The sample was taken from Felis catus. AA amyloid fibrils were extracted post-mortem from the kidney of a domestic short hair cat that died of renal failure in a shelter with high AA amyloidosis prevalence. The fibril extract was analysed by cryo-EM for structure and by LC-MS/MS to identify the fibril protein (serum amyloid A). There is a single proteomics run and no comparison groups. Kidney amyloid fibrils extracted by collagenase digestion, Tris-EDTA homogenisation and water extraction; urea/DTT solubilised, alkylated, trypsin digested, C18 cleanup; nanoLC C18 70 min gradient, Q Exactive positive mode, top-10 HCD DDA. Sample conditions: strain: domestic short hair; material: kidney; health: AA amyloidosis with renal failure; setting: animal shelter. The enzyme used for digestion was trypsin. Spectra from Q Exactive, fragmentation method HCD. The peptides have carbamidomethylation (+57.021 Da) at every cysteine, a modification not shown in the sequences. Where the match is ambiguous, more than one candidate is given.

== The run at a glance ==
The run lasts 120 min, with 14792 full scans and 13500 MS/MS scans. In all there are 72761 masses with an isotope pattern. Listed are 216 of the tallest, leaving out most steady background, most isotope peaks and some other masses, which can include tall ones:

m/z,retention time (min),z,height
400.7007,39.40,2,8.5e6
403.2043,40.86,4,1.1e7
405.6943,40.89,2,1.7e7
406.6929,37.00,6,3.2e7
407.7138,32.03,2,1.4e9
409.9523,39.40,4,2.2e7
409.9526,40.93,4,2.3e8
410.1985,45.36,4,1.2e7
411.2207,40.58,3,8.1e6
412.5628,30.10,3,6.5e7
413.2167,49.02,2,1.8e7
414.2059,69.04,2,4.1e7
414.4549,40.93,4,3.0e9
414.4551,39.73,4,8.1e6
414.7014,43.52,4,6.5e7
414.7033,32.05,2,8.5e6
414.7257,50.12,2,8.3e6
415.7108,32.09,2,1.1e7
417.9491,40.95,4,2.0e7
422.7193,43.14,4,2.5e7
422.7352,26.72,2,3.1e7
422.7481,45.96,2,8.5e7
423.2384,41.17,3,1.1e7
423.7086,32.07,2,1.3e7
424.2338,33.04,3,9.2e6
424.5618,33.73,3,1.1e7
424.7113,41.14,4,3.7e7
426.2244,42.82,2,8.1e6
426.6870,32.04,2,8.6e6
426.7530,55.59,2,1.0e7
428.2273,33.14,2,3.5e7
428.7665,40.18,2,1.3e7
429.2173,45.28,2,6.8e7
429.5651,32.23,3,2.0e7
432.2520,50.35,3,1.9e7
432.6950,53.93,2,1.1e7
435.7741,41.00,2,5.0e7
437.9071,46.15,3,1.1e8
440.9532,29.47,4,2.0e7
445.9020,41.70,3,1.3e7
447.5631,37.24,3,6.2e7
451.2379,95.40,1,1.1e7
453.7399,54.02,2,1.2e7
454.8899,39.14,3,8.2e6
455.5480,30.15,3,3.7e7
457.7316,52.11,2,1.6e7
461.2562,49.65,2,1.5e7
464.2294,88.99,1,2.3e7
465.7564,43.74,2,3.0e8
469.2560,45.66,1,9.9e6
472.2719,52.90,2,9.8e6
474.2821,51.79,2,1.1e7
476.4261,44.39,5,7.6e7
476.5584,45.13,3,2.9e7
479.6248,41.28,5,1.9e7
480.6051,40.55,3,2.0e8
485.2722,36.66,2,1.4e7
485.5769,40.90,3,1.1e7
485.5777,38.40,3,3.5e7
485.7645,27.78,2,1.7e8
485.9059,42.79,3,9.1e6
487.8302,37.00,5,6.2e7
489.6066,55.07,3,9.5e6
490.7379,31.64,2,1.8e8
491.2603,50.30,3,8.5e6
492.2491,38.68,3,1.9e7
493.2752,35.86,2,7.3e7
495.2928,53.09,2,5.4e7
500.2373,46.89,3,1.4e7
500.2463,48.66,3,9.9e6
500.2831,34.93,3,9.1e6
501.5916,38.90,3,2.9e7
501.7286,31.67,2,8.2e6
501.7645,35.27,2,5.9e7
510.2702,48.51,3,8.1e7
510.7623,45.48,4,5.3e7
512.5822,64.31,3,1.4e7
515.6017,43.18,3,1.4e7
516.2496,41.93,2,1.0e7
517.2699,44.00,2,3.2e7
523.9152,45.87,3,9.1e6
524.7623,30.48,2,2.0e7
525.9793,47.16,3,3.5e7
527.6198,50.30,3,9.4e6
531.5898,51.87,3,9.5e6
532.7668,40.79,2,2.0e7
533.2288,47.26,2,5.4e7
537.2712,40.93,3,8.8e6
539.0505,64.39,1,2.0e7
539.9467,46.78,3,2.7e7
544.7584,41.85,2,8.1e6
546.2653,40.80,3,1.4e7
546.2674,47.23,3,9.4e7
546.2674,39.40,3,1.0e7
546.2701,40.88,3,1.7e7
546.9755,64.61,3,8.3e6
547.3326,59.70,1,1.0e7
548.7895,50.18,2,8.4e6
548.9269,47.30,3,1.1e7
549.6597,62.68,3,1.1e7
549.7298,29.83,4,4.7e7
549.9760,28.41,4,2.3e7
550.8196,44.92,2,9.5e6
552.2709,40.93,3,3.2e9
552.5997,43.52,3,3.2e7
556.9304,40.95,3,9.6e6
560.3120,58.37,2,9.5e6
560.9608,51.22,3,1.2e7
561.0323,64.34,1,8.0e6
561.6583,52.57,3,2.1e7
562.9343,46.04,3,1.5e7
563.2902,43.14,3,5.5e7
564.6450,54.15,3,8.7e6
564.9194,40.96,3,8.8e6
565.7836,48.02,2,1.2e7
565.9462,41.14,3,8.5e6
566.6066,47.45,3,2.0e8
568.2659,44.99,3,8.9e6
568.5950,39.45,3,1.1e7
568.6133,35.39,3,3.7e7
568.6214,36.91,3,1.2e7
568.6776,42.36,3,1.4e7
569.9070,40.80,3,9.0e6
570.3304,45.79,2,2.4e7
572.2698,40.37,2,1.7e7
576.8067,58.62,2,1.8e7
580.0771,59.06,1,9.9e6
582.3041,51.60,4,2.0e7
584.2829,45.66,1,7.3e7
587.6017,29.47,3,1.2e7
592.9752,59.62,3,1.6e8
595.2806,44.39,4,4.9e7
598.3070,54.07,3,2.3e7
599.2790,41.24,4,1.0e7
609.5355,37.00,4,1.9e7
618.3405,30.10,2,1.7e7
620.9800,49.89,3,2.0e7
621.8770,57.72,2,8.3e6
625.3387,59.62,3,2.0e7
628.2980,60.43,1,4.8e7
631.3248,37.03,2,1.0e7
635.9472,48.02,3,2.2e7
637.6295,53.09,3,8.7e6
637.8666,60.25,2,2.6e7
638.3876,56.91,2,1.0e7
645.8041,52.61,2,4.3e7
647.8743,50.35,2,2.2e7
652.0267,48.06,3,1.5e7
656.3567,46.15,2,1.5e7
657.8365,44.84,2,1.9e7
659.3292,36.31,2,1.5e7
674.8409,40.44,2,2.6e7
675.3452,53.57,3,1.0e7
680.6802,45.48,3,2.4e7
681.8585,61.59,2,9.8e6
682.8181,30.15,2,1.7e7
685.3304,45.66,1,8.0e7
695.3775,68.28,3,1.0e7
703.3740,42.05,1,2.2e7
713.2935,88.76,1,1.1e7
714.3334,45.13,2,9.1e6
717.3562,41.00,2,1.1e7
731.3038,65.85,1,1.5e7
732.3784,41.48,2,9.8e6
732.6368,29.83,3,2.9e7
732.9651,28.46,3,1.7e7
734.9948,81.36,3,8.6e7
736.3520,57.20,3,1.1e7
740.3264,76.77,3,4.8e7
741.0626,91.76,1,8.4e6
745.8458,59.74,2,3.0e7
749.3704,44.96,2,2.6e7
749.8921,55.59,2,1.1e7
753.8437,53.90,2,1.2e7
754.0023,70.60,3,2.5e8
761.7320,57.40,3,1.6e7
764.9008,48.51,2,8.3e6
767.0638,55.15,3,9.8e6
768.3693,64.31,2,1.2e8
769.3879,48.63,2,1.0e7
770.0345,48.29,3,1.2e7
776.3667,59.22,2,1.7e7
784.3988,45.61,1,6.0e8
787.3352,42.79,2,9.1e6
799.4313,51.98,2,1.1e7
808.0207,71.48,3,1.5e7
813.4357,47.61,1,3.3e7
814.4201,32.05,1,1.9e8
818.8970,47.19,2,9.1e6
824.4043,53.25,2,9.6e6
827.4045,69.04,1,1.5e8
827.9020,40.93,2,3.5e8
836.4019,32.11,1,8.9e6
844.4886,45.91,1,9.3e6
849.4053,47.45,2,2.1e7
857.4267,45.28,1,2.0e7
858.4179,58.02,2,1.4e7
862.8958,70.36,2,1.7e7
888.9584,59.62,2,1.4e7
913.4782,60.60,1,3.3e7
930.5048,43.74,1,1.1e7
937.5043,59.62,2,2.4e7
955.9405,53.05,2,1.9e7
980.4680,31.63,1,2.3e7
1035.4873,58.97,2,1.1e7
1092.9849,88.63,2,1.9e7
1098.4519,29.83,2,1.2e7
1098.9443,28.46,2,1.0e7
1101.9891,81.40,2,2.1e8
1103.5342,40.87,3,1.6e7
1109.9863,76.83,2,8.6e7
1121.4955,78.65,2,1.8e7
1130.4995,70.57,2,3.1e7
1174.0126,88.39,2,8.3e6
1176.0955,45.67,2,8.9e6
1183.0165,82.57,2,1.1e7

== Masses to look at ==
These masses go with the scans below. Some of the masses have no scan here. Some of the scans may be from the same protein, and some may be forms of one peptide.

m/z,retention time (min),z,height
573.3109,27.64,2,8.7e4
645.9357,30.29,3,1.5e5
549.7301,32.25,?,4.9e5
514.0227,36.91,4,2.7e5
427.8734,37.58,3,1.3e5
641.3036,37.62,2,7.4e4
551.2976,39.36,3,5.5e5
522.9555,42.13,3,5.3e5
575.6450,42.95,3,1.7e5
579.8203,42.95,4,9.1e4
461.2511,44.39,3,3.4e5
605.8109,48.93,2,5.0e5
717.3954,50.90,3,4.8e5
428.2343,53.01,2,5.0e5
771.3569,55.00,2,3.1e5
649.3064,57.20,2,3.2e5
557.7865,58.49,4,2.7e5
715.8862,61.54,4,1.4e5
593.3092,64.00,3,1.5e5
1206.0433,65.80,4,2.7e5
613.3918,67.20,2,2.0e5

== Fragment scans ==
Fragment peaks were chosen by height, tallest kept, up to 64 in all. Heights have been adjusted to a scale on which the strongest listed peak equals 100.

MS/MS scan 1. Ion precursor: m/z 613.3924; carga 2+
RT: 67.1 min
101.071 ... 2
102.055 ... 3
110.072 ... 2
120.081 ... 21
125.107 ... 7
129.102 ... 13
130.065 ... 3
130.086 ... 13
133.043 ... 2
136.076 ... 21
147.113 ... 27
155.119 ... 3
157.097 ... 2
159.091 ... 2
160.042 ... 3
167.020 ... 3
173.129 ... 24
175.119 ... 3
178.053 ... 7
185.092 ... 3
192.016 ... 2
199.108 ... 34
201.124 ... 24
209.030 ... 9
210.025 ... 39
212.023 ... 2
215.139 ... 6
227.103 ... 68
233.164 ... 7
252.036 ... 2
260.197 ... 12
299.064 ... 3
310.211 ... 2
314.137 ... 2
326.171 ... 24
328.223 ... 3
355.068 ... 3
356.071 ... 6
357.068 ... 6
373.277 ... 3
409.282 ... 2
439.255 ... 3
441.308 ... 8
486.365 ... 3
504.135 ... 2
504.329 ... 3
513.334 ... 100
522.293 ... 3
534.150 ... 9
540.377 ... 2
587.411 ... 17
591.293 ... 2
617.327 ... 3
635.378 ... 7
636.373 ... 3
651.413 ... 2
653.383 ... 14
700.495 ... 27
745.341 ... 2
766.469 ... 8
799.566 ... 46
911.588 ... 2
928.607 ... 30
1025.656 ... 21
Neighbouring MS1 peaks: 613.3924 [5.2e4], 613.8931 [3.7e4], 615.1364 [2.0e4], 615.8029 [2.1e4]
Matched peaks:
y(1) +K	147.113
y(2) +I	260.197
y(3) +L	373.277
y(4) +L	486.365
y(5) +T	587.411
y(6) +L	700.495
y(7) +V	799.566
y(8) +E	928.607
y(9) +P	1025.656
y(9)++	513.334
b(2) +LS	201.124
y(1)-H2O	129.102
y(1)-NH3	130.086
y(8)-NH3	911.588
y(9)-H2O++	504.329
a(2)	173.129
internal SP-CO	157.097
internal SP	185.092
internal PE-CO	199.108
internal LT	215.139
internal PE	227.103
internal LTL-H2O	310.211
internal SPE	314.137
internal PEV	326.171
internal LTL	328.223
internal PEVL	439.255
internal LTLL	441.308
internal PEVLTL	653.383
imm E	102.055
ID: LSPEVLTLLIK
Probability: 0.99
Close rivals: none
From: Lon protease homolog, mitochondrial (LONP1, A0ABI7ZML1)

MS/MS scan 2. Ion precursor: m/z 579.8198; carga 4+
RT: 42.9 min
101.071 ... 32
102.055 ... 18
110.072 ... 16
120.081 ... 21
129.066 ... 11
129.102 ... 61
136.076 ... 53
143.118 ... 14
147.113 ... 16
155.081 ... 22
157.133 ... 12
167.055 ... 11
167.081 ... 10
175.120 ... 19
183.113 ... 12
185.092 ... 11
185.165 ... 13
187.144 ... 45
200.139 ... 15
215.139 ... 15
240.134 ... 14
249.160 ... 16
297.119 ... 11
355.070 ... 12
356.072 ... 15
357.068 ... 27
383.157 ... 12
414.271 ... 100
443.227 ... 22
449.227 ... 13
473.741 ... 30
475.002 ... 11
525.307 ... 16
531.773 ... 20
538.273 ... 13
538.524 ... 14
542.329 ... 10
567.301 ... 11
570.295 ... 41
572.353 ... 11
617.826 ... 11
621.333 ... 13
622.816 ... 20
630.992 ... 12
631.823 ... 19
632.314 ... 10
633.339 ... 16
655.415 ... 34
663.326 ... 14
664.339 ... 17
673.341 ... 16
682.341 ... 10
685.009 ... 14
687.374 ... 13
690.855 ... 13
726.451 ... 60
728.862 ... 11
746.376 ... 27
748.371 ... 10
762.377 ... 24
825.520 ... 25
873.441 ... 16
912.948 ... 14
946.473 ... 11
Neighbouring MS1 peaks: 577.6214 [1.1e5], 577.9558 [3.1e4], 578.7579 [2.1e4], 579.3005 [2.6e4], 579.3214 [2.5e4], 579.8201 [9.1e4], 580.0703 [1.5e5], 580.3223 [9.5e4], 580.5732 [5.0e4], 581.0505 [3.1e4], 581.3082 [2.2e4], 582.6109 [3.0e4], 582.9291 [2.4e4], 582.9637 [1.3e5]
Matched peaks:
y(1) +K	147.113
y(4) +PGL	414.271
y(5) +Q	542.329
y(6) +L	655.415
y(7) +A	726.451
y(8) +V	825.520
b(5)	633.339
b(6) +E	762.377
b(11)++	631.823
b(12)++ +T	682.341
b(13)++ +Q	746.376
y(1)-H2O	129.102
y(5)-NH3	525.307
b(7)-NH3	873.441
b(11)-H2O++	622.816
b(12)-H2O++	673.341
imm Q	101.071
imm E	102.055
imm Y	136.076
ID: YREALEKGDVTTQVALQPGLK
Probability: 0.99
Close rivals: none
From: Superoxide dismutase (SOD2, A0ABI7Z3P6)

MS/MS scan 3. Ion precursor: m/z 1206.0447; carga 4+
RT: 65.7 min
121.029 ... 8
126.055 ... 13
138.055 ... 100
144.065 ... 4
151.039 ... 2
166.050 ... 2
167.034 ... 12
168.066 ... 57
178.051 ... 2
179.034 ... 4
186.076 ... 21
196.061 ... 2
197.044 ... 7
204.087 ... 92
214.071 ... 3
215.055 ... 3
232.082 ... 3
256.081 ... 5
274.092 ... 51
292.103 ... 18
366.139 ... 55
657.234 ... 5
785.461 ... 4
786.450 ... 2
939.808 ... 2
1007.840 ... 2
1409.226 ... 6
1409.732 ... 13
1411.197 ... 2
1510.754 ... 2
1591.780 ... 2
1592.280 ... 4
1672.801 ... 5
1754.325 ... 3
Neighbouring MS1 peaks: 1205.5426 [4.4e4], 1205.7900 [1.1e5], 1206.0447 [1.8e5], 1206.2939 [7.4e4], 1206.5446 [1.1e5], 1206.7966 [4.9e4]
Matched peaks: nothing assigned
ID: unassigned

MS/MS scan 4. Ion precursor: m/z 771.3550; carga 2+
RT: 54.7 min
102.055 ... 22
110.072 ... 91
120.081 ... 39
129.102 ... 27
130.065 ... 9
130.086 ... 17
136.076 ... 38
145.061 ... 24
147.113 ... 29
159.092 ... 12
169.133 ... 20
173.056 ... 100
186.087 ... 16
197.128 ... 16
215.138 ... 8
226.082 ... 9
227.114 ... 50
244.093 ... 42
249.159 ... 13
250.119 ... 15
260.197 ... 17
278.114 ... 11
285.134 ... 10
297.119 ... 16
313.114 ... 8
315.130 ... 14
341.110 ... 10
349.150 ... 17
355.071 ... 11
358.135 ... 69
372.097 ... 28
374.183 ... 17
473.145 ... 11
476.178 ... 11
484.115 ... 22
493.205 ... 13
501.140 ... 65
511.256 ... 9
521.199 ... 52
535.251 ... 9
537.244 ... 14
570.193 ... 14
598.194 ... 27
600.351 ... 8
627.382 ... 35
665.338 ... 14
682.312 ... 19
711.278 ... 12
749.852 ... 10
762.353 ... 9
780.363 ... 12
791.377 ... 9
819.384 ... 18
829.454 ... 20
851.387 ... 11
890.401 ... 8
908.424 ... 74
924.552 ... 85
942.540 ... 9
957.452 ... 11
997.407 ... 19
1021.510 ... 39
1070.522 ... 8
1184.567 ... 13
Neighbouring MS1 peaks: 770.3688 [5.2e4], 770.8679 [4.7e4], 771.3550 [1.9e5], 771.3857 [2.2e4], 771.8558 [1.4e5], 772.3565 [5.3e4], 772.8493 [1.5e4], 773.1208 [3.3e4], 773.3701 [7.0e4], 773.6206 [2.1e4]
Matched peaks: nothing assigned
ID: unassigned

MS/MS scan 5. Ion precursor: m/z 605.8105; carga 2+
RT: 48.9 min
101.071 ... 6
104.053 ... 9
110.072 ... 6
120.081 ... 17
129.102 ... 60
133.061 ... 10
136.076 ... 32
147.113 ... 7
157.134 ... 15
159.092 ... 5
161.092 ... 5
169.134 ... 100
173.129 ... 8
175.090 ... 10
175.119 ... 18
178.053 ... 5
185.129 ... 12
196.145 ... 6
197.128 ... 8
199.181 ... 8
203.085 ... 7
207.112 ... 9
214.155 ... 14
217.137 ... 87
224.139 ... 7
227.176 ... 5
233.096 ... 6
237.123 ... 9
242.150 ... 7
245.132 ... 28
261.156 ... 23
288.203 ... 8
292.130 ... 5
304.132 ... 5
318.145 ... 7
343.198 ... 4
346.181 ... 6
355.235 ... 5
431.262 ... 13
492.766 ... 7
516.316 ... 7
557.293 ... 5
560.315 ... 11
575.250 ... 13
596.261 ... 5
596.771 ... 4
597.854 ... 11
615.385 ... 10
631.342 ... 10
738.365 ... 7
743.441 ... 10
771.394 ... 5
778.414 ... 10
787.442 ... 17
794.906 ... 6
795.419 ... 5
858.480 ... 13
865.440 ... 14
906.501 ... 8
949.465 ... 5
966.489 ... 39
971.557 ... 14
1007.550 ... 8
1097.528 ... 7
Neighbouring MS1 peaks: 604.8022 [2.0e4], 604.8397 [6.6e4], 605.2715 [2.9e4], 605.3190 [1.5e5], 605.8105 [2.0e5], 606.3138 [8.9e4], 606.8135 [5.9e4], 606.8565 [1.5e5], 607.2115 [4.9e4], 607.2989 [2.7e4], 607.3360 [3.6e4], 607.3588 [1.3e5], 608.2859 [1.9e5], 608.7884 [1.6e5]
Matched peaks: nothing assigned
ID: unassigned

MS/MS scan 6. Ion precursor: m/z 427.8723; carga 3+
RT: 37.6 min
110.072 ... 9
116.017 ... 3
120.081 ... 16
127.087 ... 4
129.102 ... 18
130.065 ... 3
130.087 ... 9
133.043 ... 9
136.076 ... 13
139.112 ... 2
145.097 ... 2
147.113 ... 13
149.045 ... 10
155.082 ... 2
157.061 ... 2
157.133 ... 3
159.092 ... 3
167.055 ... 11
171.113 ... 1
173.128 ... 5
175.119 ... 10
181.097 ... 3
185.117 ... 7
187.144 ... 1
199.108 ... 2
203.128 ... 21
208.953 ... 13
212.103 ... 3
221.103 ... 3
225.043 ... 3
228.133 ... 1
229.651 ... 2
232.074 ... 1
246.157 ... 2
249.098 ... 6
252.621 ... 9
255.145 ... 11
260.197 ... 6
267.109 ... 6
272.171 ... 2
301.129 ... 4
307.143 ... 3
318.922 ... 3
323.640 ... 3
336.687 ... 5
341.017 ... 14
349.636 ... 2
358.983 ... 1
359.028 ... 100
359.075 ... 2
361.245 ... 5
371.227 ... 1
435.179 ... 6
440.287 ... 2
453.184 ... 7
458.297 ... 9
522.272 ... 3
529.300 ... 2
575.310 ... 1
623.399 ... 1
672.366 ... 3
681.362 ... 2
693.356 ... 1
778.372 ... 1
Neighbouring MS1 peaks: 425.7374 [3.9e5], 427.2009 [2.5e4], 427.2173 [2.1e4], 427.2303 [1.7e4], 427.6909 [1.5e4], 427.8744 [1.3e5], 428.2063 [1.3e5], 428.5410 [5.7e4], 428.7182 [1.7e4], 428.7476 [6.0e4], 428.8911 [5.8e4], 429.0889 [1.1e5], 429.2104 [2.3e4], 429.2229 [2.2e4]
Matched peaks:
y(1) +K	147.113
y(2) +I	260.197
y(3) +T	361.245
y(4) +P	458.297
y(4)++	229.651
b(2) +EH	267.109
b(3) +W	453.184
y(1)-H2O	129.102
y(1)-NH3	130.087
y(4)-H2O	440.287
b(2)-H2O	249.098
b(3)-H2O	435.179
b(5)-H2O++	323.640
imm H	110.072
imm C(cam)	133.043
imm W	159.092
ID: EHWPNCPTIK
Probability: 0.99
Close rivals: none
From: Cathepsin B (CTSB, A0ABI7WT34)

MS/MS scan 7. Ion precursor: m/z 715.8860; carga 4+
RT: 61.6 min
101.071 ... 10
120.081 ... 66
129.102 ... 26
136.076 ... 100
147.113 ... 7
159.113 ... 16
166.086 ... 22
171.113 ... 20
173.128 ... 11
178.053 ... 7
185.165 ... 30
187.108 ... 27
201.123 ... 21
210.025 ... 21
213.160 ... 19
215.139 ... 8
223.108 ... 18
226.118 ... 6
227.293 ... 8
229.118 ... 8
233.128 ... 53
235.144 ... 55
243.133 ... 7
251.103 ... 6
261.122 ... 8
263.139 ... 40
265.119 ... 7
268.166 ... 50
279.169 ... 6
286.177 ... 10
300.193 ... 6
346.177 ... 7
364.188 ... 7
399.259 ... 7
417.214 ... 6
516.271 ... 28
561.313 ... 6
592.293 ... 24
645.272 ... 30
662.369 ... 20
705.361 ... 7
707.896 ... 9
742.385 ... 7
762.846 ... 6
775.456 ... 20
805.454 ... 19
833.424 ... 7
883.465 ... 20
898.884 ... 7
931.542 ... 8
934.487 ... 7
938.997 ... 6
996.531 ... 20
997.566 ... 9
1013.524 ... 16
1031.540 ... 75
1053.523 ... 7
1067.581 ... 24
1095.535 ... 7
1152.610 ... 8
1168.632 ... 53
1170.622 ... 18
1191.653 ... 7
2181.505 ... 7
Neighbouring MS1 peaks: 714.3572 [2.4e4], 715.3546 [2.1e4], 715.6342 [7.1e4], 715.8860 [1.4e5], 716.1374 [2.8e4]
Matched peaks:
y(1) +K	147.113
y(5)	592.293
y(7) +QI	833.424
y(7)++	417.214
y(8) +T	934.487
y(9) +P	1031.540
y(9)++	516.271
b(2) +VS	187.108
b(3) +V	286.177
b(4) +I	399.259
y(1)-H2O	129.102
y(9)-H2O	1013.524
b(3)-H2O	268.166
a(2)	159.113
internal SVI	300.193
internal TVY-H2O	346.177
internal TVY	364.188
imm Q	101.071
imm Y	136.076
ID: VSVIVETVYTHVLQPYPTQITQSEK with an M+1 precursor
Probability: 0.90
Close rivals: none
From: Dolichyl-diphosphooligosaccharide--protein glycosyltransferase subunit 1 (RPN1, A0ABI7X044)

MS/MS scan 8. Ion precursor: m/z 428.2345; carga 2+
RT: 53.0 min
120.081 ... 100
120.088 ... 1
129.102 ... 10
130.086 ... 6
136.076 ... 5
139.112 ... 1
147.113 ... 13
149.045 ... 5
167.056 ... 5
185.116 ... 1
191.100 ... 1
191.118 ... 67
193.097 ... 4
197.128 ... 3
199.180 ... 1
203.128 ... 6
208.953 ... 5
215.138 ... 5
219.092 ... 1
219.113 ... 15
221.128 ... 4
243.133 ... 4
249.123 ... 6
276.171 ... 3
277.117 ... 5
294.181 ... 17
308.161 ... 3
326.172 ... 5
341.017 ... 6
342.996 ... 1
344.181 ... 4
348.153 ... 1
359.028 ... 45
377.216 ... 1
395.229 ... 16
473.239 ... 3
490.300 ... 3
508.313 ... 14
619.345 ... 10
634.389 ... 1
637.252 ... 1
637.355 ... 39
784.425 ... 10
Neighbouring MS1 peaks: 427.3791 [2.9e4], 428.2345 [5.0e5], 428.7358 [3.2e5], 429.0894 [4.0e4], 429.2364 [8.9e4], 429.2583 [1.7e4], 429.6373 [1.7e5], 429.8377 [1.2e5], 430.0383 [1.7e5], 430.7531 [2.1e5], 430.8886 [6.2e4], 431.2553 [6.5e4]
Matched peaks:
y(1) +K	147.113
y(2) +F	294.181
y(3) +T	395.229
y(4) +L	508.313
y(5) +E	637.355
y(6) +F	784.425
b(2) +AF	219.113
b(3) +E	348.153
y(1)-H2O	129.102
y(1)-NH3	130.086
y(2)-H2O	276.171
y(3)-H2O	377.216
y(4)-H2O	490.300
y(5)-H2O	619.345
a(2)	191.118
internal LT-H2O	197.128
internal LT	215.138
internal TF-CO	221.128
internal EL	243.133
internal TF	249.123
internal FE	277.117
internal ELT-H2O	326.172
internal ELT	344.181
imm F	120.081
ID: AFELTFK
Probability: 0.99
Close rivals: none
From: Dolichyl-diphosphooligosaccharide--protein glycosyltransferase 48 kDa subunit (DDOST, A0ABI7ZZP4)

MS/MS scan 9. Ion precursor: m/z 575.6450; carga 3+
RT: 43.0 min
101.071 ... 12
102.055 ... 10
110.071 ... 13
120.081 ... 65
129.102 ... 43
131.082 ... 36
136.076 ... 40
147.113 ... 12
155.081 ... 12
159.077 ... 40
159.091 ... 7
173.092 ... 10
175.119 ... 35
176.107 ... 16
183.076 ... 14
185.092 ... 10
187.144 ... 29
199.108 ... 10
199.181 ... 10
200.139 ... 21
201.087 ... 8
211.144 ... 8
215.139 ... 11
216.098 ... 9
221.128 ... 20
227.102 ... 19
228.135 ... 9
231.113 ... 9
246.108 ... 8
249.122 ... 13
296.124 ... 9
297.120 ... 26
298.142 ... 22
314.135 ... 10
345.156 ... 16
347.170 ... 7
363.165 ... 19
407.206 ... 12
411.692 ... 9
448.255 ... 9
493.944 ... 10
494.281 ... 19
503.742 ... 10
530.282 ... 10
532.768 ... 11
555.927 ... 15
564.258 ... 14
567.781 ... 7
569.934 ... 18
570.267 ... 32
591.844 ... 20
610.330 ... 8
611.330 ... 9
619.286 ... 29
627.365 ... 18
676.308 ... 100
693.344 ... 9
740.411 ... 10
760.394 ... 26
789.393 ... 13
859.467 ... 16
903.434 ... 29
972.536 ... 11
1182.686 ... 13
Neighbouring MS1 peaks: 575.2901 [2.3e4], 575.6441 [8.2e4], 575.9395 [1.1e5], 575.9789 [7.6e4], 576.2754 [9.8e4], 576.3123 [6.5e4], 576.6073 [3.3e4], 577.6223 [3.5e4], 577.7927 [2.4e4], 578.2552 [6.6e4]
Matched peaks:
y(1) +R	175.119
y(6)	760.394
y(7) +V	859.467
y(8) +L	972.536
y(10) +PL	1182.686
y(10)++	591.844
y(11)++ +A	627.365
y(13)++ +PE	740.411
y(13)+++	493.944
b(2) +SA	159.077
b(3) +S	246.108
a(2)	131.082
internal SPE-H2O	296.124
internal PEA	298.142
internal SPE	314.135
imm E	102.055
ID: SASPEAPLLVNEDVKR
Probability: 0.99
Close rivals: none
From: Dolichyl-diphosphooligosaccharide--protein glycosyltransferase subunit 1 (RPN1, A0ABI7X044)

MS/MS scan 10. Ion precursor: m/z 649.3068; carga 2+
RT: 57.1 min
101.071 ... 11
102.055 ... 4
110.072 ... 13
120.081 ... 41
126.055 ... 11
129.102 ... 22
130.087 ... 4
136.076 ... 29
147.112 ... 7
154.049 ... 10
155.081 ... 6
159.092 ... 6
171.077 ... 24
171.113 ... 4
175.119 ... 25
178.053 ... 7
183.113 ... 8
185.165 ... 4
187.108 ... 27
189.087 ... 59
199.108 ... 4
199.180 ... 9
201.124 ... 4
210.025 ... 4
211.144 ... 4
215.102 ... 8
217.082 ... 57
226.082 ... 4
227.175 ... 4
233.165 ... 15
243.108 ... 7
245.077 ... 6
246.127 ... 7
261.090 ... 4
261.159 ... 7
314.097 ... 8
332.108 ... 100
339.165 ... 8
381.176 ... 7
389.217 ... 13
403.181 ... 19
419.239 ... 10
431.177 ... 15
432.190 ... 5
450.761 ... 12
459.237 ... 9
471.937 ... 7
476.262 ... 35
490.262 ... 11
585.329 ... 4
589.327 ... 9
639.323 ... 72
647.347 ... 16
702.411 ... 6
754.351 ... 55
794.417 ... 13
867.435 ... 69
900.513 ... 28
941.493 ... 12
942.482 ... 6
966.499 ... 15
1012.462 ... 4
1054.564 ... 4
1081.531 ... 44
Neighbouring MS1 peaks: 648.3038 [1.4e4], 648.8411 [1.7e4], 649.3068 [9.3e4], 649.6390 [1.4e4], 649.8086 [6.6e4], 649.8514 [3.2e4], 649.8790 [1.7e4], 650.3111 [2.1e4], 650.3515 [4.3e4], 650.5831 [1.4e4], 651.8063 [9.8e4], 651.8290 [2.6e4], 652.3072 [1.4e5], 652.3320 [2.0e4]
Matched peaks:
y(1) +R	175.119
y(3) +PF	419.239
y(4) +G	476.262
y(5) +Y	639.323
y(6) +D	754.351
y(7) +L	867.435
y(8) +V	966.499
y(9) +D	1081.531
b(2) +SE	217.082
b(3) +D	332.108
b(4) +V	431.177
y(4)-NH3	459.237
b(3)-H2O	314.097
a(2)	189.087
a(4)	403.181
internal GP	155.081
internal DV-CO	187.108
internal DV	215.102
internal ED	245.077
imm E	102.055
imm F	120.081
imm Y	136.076
ID: SEDVLDYGPFR
Probability: 0.99
Close rivals: none
From: Dolichyl-diphosphooligosaccharide--protein glycosyltransferase subunit 1 (RPN1, A0ABI7X044)

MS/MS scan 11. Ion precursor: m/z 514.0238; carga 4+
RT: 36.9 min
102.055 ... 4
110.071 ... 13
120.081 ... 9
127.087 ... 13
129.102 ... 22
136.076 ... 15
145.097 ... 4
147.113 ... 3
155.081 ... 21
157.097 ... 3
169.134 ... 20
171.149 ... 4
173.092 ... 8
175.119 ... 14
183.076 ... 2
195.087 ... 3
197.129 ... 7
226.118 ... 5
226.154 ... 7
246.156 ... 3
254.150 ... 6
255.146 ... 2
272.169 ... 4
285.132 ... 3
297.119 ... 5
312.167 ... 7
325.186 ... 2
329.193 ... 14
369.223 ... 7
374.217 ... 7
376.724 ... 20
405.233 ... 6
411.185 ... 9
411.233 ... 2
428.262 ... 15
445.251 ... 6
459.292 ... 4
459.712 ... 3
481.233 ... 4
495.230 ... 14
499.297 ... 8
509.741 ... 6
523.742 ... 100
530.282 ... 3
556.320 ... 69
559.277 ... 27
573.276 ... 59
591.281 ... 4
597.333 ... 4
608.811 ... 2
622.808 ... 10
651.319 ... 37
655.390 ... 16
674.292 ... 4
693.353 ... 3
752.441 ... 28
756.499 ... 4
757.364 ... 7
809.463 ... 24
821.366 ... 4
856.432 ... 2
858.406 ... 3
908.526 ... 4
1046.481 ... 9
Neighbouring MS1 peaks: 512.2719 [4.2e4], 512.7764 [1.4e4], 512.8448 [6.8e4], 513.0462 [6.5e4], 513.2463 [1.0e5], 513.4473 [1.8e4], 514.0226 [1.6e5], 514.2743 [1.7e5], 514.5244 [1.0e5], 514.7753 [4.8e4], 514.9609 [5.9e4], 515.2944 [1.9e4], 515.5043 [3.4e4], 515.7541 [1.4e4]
Matched peaks:
y(1) +R	175.119
y(2) +P	272.169
y(3) +G	329.193
y(4) +V	428.262
y(5) +A	499.297
y(6) +G	556.320
y(7) +V	655.390
y(8) +P	752.441
y(8)++	376.724
y(9) +G	809.463
y(9)++	405.233
y(10) +V	908.526
b(2) +HG	195.087
b(8)	821.366
b(8)++	411.185
b(9)++ +P	459.712
b(10)++ +A	495.230
b(11) +G	1046.481
b(11)++	523.742
b(12)++ +V	573.276
b(13)++ +V	622.808
b(14)++ +G	651.319
y(2)-NH3	255.146
y(3)-NH3	312.167
y(4)-NH3	411.233
internal GP-CO	127.087
internal GV-CO	129.102
internal GP	155.081
internal GV	157.097
internal PV-CO	169.134
internal PV	197.129
internal GPA	226.118
internal VGP	254.150
internal PAGV	325.186
imm E	102.055
imm H	110.071
ID: HGNRGEP(+15.99)GPAGVVGPVGAVGPR
Probability: 0.65
Close rivals: none
From: Fibrillar collagen NC1 domain-containing protein (COL1A2, A0ABI7WFR3), if the peptide is right

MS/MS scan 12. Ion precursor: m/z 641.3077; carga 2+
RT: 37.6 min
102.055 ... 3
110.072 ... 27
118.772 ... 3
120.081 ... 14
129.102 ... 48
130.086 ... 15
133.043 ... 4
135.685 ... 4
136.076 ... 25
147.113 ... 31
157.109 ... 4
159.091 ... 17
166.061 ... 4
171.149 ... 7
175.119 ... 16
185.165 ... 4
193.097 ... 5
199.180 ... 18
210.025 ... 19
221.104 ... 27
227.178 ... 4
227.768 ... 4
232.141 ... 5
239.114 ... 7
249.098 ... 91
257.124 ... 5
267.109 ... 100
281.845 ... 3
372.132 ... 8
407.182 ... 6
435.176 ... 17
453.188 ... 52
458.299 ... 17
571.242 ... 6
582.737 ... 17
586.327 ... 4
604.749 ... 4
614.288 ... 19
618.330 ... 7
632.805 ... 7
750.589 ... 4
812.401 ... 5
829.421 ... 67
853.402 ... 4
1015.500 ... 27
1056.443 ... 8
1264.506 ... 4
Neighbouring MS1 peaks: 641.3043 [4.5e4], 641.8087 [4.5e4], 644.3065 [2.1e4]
The same neutral mass as scan 6, in a different charge state and at about the same time. Recurring here: scan 6's b(2), b(3), y(1) and y(4).
Matched peaks:
y(1) +K	147.113
y(4) +PTI	458.299
y(5) +C	618.330
y(7) +PN	829.421
y(8) +W	1015.500
b(2) +EH	267.109
b(3) +W	453.188
y(1)-H2O	129.102
y(1)-NH3	130.086
y(7)-NH3	812.401
b(2)-H2O	249.098
b(3)-H2O	435.176
a(1)	102.055
a(2)	239.114
internal PNC	372.132
imm H	110.072
imm C(cam)	133.043
imm W	159.091
ID: EHWPNCPTIK
Probability: 0.99
Close rivals: none
From: Cathepsin B (CTSB, A0ABI7WT34)

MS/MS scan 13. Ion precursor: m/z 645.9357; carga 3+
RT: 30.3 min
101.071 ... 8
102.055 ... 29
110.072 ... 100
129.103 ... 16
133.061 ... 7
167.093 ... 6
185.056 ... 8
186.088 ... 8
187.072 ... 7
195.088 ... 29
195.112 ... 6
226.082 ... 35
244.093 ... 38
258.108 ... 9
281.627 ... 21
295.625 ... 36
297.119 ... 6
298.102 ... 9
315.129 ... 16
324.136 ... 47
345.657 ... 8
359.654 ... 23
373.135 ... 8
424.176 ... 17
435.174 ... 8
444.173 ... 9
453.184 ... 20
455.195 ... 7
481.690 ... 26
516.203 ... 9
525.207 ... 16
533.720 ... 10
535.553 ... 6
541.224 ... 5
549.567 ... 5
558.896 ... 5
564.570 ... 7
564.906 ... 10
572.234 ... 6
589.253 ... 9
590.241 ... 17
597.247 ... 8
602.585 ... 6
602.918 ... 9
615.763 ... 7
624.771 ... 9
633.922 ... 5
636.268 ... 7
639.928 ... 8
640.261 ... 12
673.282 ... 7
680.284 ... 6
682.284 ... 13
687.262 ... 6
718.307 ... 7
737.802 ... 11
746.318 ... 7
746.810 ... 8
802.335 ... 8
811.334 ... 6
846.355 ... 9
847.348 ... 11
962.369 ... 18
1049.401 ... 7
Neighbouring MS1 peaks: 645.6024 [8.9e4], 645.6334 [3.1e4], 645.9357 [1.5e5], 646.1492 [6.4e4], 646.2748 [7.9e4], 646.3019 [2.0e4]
Matched peaks: nothing assigned
ID: none found

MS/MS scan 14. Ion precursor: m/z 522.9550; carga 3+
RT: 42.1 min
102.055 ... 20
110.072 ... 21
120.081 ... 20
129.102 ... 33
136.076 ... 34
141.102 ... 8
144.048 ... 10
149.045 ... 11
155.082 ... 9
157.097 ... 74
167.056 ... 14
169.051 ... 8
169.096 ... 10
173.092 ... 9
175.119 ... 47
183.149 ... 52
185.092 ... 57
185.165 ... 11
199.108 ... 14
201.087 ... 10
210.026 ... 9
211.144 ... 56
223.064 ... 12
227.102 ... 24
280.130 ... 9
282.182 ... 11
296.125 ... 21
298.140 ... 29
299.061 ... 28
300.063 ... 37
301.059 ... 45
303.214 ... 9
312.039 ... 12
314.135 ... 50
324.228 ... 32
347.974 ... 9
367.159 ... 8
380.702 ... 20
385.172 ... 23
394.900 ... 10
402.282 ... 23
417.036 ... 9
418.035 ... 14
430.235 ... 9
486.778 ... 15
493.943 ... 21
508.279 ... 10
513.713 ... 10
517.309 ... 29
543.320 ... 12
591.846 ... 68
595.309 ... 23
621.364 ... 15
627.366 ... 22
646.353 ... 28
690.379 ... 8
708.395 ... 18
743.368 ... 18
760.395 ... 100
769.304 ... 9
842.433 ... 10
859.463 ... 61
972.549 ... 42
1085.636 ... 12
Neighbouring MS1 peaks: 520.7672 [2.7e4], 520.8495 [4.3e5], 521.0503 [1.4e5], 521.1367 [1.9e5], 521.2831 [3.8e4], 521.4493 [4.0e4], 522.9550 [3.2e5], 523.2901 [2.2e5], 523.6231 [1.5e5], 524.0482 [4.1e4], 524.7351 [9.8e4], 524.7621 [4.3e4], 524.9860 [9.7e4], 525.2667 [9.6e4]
Against scan 9, this peptide measures about 158.07 Da lighter. Recurring here: that scan's y(1), y(6), y(7), y(8), y(10)++, y(11)++ and y(13)+++.
Matched peaks:
y(1) +R	175.119
y(2) +K	303.214
y(3) +V	402.282
y(4) +D	517.309
y(5) +E	646.353
y(6) +N	760.395
y(6)++	380.702
y(7) +V	859.463
y(7)++	430.235
y(8) +L	972.549
y(8)++	486.778
y(9) +L	1085.636
y(9)++	543.320
y(10)++ +P	591.846
y(11)++ +A	627.366
y(13)+++ +PE	493.943
b(2) +SP	185.092
b(3) +E	314.135
b(4) +A	385.172
b(6) +PL	595.309
b(7) +L	708.395
y(6)-NH3	743.368
y(7)-NH3	842.433
b(3)-H2O	296.125
b(4)-H2O	367.159
b(7)-H2O	690.379
a(2)	157.097
internal AP-CO	141.102
internal AP	169.096
internal EA-CO	173.092
internal PL-CO	183.149
internal PE-CO	199.108
internal EA	201.087
internal PL	211.144
internal PE	227.102
internal PEA-H2O	280.130
internal APL	282.182
internal PEA	298.140
internal PLL	324.228
internal PEAPL	508.279
internal PEAPLL	621.364
imm E	102.055
ID: SPEAPLLVNEDVKR
Probability: 0.99
Close rivals: none
From: Dolichyl-diphosphooligosaccharide--protein glycosyltransferase subunit 1 (RPN1, A0ABI7X044)

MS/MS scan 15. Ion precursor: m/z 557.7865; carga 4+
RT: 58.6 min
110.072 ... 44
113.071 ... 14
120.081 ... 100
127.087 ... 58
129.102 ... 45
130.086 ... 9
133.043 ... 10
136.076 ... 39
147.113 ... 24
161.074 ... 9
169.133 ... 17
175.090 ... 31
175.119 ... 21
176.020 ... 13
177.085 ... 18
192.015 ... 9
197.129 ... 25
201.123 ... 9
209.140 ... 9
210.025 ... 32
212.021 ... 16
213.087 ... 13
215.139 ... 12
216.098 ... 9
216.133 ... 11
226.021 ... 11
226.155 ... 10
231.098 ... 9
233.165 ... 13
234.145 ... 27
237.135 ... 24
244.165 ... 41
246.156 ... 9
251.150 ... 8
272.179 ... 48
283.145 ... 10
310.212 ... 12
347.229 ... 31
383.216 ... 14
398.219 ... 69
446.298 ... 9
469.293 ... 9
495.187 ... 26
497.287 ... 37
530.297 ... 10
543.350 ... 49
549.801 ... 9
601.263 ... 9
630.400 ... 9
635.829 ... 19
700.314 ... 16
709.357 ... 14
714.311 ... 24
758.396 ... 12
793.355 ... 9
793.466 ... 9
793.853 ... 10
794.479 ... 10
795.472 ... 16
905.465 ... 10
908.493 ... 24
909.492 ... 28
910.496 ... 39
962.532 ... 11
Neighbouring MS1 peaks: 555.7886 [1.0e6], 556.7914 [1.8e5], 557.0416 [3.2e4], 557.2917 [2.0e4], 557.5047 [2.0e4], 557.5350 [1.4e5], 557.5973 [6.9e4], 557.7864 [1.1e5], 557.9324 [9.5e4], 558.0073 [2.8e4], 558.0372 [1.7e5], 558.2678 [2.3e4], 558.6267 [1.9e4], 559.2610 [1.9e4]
Matched peaks:
y(1) +K	147.113
y(2) +S	234.145
y(3) +L	347.229
y(4) +V	446.298
y(5) +P	543.350
y(5)++	272.179
y(10)++	549.801
y(12)++ +DG	635.829
b(3) +FLH	398.219
b(4) +V	497.287
b(14)++	793.355
y(1)-H2O	129.102
y(1)-NH3	130.086
y(2)-H2O	216.133
y(4)-NH3++	215.139
a(2)	233.165
a(4)	469.293
internal PVL	310.212
imm H	110.072
imm F	120.081
b(14)++ isotope	793.853
ID: FLHVPDTFDGHFDGVPVLSK with an M+1 precursor
Probability: 0.99
Close rivals: none
From: Inter-alpha-trypsin inhibitor heavy chain 2 (ITIH2, A0ABI7Y5K4)

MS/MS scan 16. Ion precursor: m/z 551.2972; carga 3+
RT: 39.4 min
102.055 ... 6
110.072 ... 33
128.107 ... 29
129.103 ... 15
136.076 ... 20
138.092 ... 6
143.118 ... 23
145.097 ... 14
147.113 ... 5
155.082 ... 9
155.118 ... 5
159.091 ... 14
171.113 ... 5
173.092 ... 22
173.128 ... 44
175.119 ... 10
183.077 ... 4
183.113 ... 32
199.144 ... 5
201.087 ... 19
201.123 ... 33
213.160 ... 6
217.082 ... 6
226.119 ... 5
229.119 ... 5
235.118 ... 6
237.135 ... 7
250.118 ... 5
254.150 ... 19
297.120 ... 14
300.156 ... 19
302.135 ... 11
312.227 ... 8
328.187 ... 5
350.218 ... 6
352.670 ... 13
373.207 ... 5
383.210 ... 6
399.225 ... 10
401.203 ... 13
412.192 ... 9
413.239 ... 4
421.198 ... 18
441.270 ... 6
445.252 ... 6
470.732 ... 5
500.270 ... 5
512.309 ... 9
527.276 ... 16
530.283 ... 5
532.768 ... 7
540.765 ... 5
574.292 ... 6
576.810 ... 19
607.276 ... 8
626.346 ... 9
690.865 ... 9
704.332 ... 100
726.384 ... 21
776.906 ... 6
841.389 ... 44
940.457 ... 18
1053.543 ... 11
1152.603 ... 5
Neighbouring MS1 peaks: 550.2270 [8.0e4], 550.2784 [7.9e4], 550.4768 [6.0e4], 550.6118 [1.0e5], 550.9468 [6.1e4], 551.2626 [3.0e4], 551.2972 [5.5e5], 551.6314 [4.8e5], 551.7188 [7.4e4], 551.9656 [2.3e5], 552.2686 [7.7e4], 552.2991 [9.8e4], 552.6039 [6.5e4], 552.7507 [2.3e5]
Matched peaks:
y(1) +R	175.119
y(7)	607.276
y(8) +P	704.332
y(8)++	352.670
y(9) +H	841.389
y(9)++	421.198
y(10) +V	940.457
y(10)++	470.732
y(11) +L	1053.543
y(11)++	527.276
y(12) +V	1152.603
y(12)++	576.810
y(13)++ +V	626.346
y(14)++ +E	690.865
y(15)++ +A	726.384
y(16)++ +T	776.906
b(2) +VT	201.123
b(4) +AE	401.203
b(5) +V	500.270
y(9)-H2O++	412.192
b(2)-H2O	183.113
b(3)-H2O	254.150
a(2)	173.128
a(4)	373.207
internal TA-CO	145.097
internal PG	155.082
internal TA	173.092
internal AE-H2O	183.077
internal VV	199.144
internal AE	201.087
internal VL	213.160
internal EV	229.119
internal HP	235.118
internal VH	237.135
internal AEV	300.156
internal TAE	302.135
internal VVL	312.227
internal EVV	328.187
internal LVH	350.218
internal AEVV	399.225
internal EVVL	441.270
imm E	102.055
imm H	110.072
ID: VTAEVVLVHPGGGSSSR
Probability: 0.99
Close rivals: none
From: Dolichyl-diphosphooligosaccharide--protein glycosyltransferase subunit 1 (RPN1, A0ABI7X044)

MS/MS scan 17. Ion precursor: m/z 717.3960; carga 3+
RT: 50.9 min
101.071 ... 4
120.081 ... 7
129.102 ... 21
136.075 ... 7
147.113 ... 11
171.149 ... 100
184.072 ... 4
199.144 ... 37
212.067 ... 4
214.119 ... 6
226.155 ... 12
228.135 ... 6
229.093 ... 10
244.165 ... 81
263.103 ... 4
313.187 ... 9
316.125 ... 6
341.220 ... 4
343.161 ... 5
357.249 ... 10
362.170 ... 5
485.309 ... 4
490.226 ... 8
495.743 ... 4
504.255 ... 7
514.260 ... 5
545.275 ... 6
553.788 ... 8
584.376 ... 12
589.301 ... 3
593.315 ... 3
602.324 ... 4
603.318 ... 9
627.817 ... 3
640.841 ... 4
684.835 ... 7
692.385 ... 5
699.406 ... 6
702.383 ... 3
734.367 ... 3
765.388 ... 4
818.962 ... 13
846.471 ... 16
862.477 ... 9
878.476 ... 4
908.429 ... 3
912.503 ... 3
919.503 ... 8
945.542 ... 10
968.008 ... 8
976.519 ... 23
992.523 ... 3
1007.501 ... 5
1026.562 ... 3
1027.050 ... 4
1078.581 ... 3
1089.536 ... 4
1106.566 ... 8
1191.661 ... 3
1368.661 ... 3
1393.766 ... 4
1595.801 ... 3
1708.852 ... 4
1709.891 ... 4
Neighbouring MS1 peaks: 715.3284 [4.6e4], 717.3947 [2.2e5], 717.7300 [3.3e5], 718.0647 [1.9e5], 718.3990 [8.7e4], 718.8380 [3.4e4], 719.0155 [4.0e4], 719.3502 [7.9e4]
Matched peaks:
y(1) +K	147.113
y(2) +P	244.165
y(3) +I	357.249
y(4) +Q	485.309
y(5) +V	584.376
y(6) +D	699.406
y(7) +F	846.471
y(8) +V	945.542
y(12)++	692.385
y(14)++ +PR	818.962
y(15)++ +S	862.477
y(16)++ +N	919.503
y(17)++ +N	976.519
b(2) +VV	199.144
b(3) +N	313.187
b(5) +NS	514.260
b(9)	992.523
b(10) +N	1106.566
b(10)++	553.788
b(11)++ +V	603.318
y(1)-H2O	129.102
y(2)-H2O	226.155
y(17)-NH3++	968.008
b(10)-NH3	1089.536
b(10)-NH3++	545.275
a(2)	171.149
a(10)	1078.581
internal VN	214.119
internal VQ	228.135
internal NN	229.093
internal FD	263.103
internal NNS	316.125
internal VQI	341.220
internal DVQ	343.161
internal VFD	362.170
internal FDVQ	490.226
internal PRPQN	593.315
imm Q	101.071
imm F	120.081
ID: VVNNSPRPQNVVFDVQIPK
Probability: 0.99
Close rivals: none
From: Inter-alpha-trypsin inhibitor heavy chain 2 (ITIH2, A0ABI7Y5K4)

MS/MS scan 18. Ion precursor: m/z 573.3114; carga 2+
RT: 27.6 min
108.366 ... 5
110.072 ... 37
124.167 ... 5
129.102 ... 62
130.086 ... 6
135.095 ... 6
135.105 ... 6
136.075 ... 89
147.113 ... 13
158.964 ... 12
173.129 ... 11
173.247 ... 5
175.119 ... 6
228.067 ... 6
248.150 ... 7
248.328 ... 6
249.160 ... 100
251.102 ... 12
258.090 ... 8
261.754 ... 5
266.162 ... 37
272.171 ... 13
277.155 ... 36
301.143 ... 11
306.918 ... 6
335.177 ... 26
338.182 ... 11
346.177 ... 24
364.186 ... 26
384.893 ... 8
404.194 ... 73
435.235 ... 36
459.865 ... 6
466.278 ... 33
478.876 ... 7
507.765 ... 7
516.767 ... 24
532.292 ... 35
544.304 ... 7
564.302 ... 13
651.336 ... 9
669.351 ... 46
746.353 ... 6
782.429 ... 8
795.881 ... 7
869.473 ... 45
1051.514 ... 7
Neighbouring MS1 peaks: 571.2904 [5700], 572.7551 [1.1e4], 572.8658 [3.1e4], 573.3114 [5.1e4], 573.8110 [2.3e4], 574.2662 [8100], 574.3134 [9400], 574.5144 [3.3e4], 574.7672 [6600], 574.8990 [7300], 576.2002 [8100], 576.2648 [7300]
Matched peaks:
y(1) +K	147.113
y(3) +PC	404.194
y(4) +K	532.292
y(5) +H	669.351
y(5)++	335.177
y(6) +I	782.429
y(7) +S	869.473
y(7)++	435.235
y(8)++ +Y	516.767
b(2) +LY	277.155
b(3) +S	364.186
y(1)-H2O	129.102
y(1)-NH3	130.086
y(8)-H2O++	507.765
b(3)-H2O	346.177
a(2)	249.160
parent-H2O++	564.302
internal YS	251.102
internal PC	258.090
internal HK	266.162
internal SIH	338.182
internal SIHK	466.278
imm H	110.072
imm Y	136.075
ID: LYSIHKPCK
Probability: 0.99
Close rivals: none
From: ShKT domain-containing protein (MFAP2, A0ABI7Z6Z5)

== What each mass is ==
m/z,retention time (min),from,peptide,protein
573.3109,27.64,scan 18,LYSIHKPCK,MFAP2
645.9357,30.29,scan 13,unlabelled,-
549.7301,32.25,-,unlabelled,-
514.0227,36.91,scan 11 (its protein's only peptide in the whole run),HGNRGEP(+15.99)GPAGVVGPVGAVGPR (uncertain),"COL1A2, if the peptide is right (rests on one peptide)"
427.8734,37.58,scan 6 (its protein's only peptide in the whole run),EHWPNCPTIK,CTSB (rests on one peptide)
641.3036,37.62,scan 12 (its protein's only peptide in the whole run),EHWPNCPTIK,CTSB (rests on one peptide)
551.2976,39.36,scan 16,VTAEVVLVHPGGGSSSR,RPN1
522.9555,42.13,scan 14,SPEAPLLVNEDVKR,RPN1
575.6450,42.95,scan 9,SASPEAPLLVNEDVKR,RPN1
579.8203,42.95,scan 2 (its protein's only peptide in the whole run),YREALEKGDVTTQVALQPGLK,SOD2 (rests on one peptide)
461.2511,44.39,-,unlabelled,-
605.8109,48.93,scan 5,unlabelled,-
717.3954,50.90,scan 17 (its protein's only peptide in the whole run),VVNNSPRPQNVVFDVQIPK,ITIH2 (rests on one peptide)
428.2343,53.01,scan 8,AFELTFK,DDOST
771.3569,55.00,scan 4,unlabelled,-
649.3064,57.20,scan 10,SEDVLDYGPFR,RPN1
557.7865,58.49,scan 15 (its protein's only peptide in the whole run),FLHVPDTFDGHFDGVPVLSK with an M+1 precursor,ITIH2 (rests on one peptide)
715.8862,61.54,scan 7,VSVIVETVYTHVLQPYPTQITQSEK with an M+1 precursor,RPN1
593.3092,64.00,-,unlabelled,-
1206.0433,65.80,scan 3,unlabelled,-
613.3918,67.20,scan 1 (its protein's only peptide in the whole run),LSPEVLTLLIK,LONP1 (rests on one peptide)

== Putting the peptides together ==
- Scans 7, 9, 10, 14 and 16: 5 peptides of Dolichyl-diphosphooligosaccharide--protein glycosyltransferase subunit 1 (RPN1, A0ABI7X044). These scans cover residues 23-38, 49-65, 127-151 and 194-204 of its 653 residues.
- Scans 15 and 17: 2 peptides of Inter-alpha-trypsin inhibitor heavy chain 2 (ITIH2, A0ABI7Y5K4). These scans cover residues 94-112 and 223-242 of its 946 residues.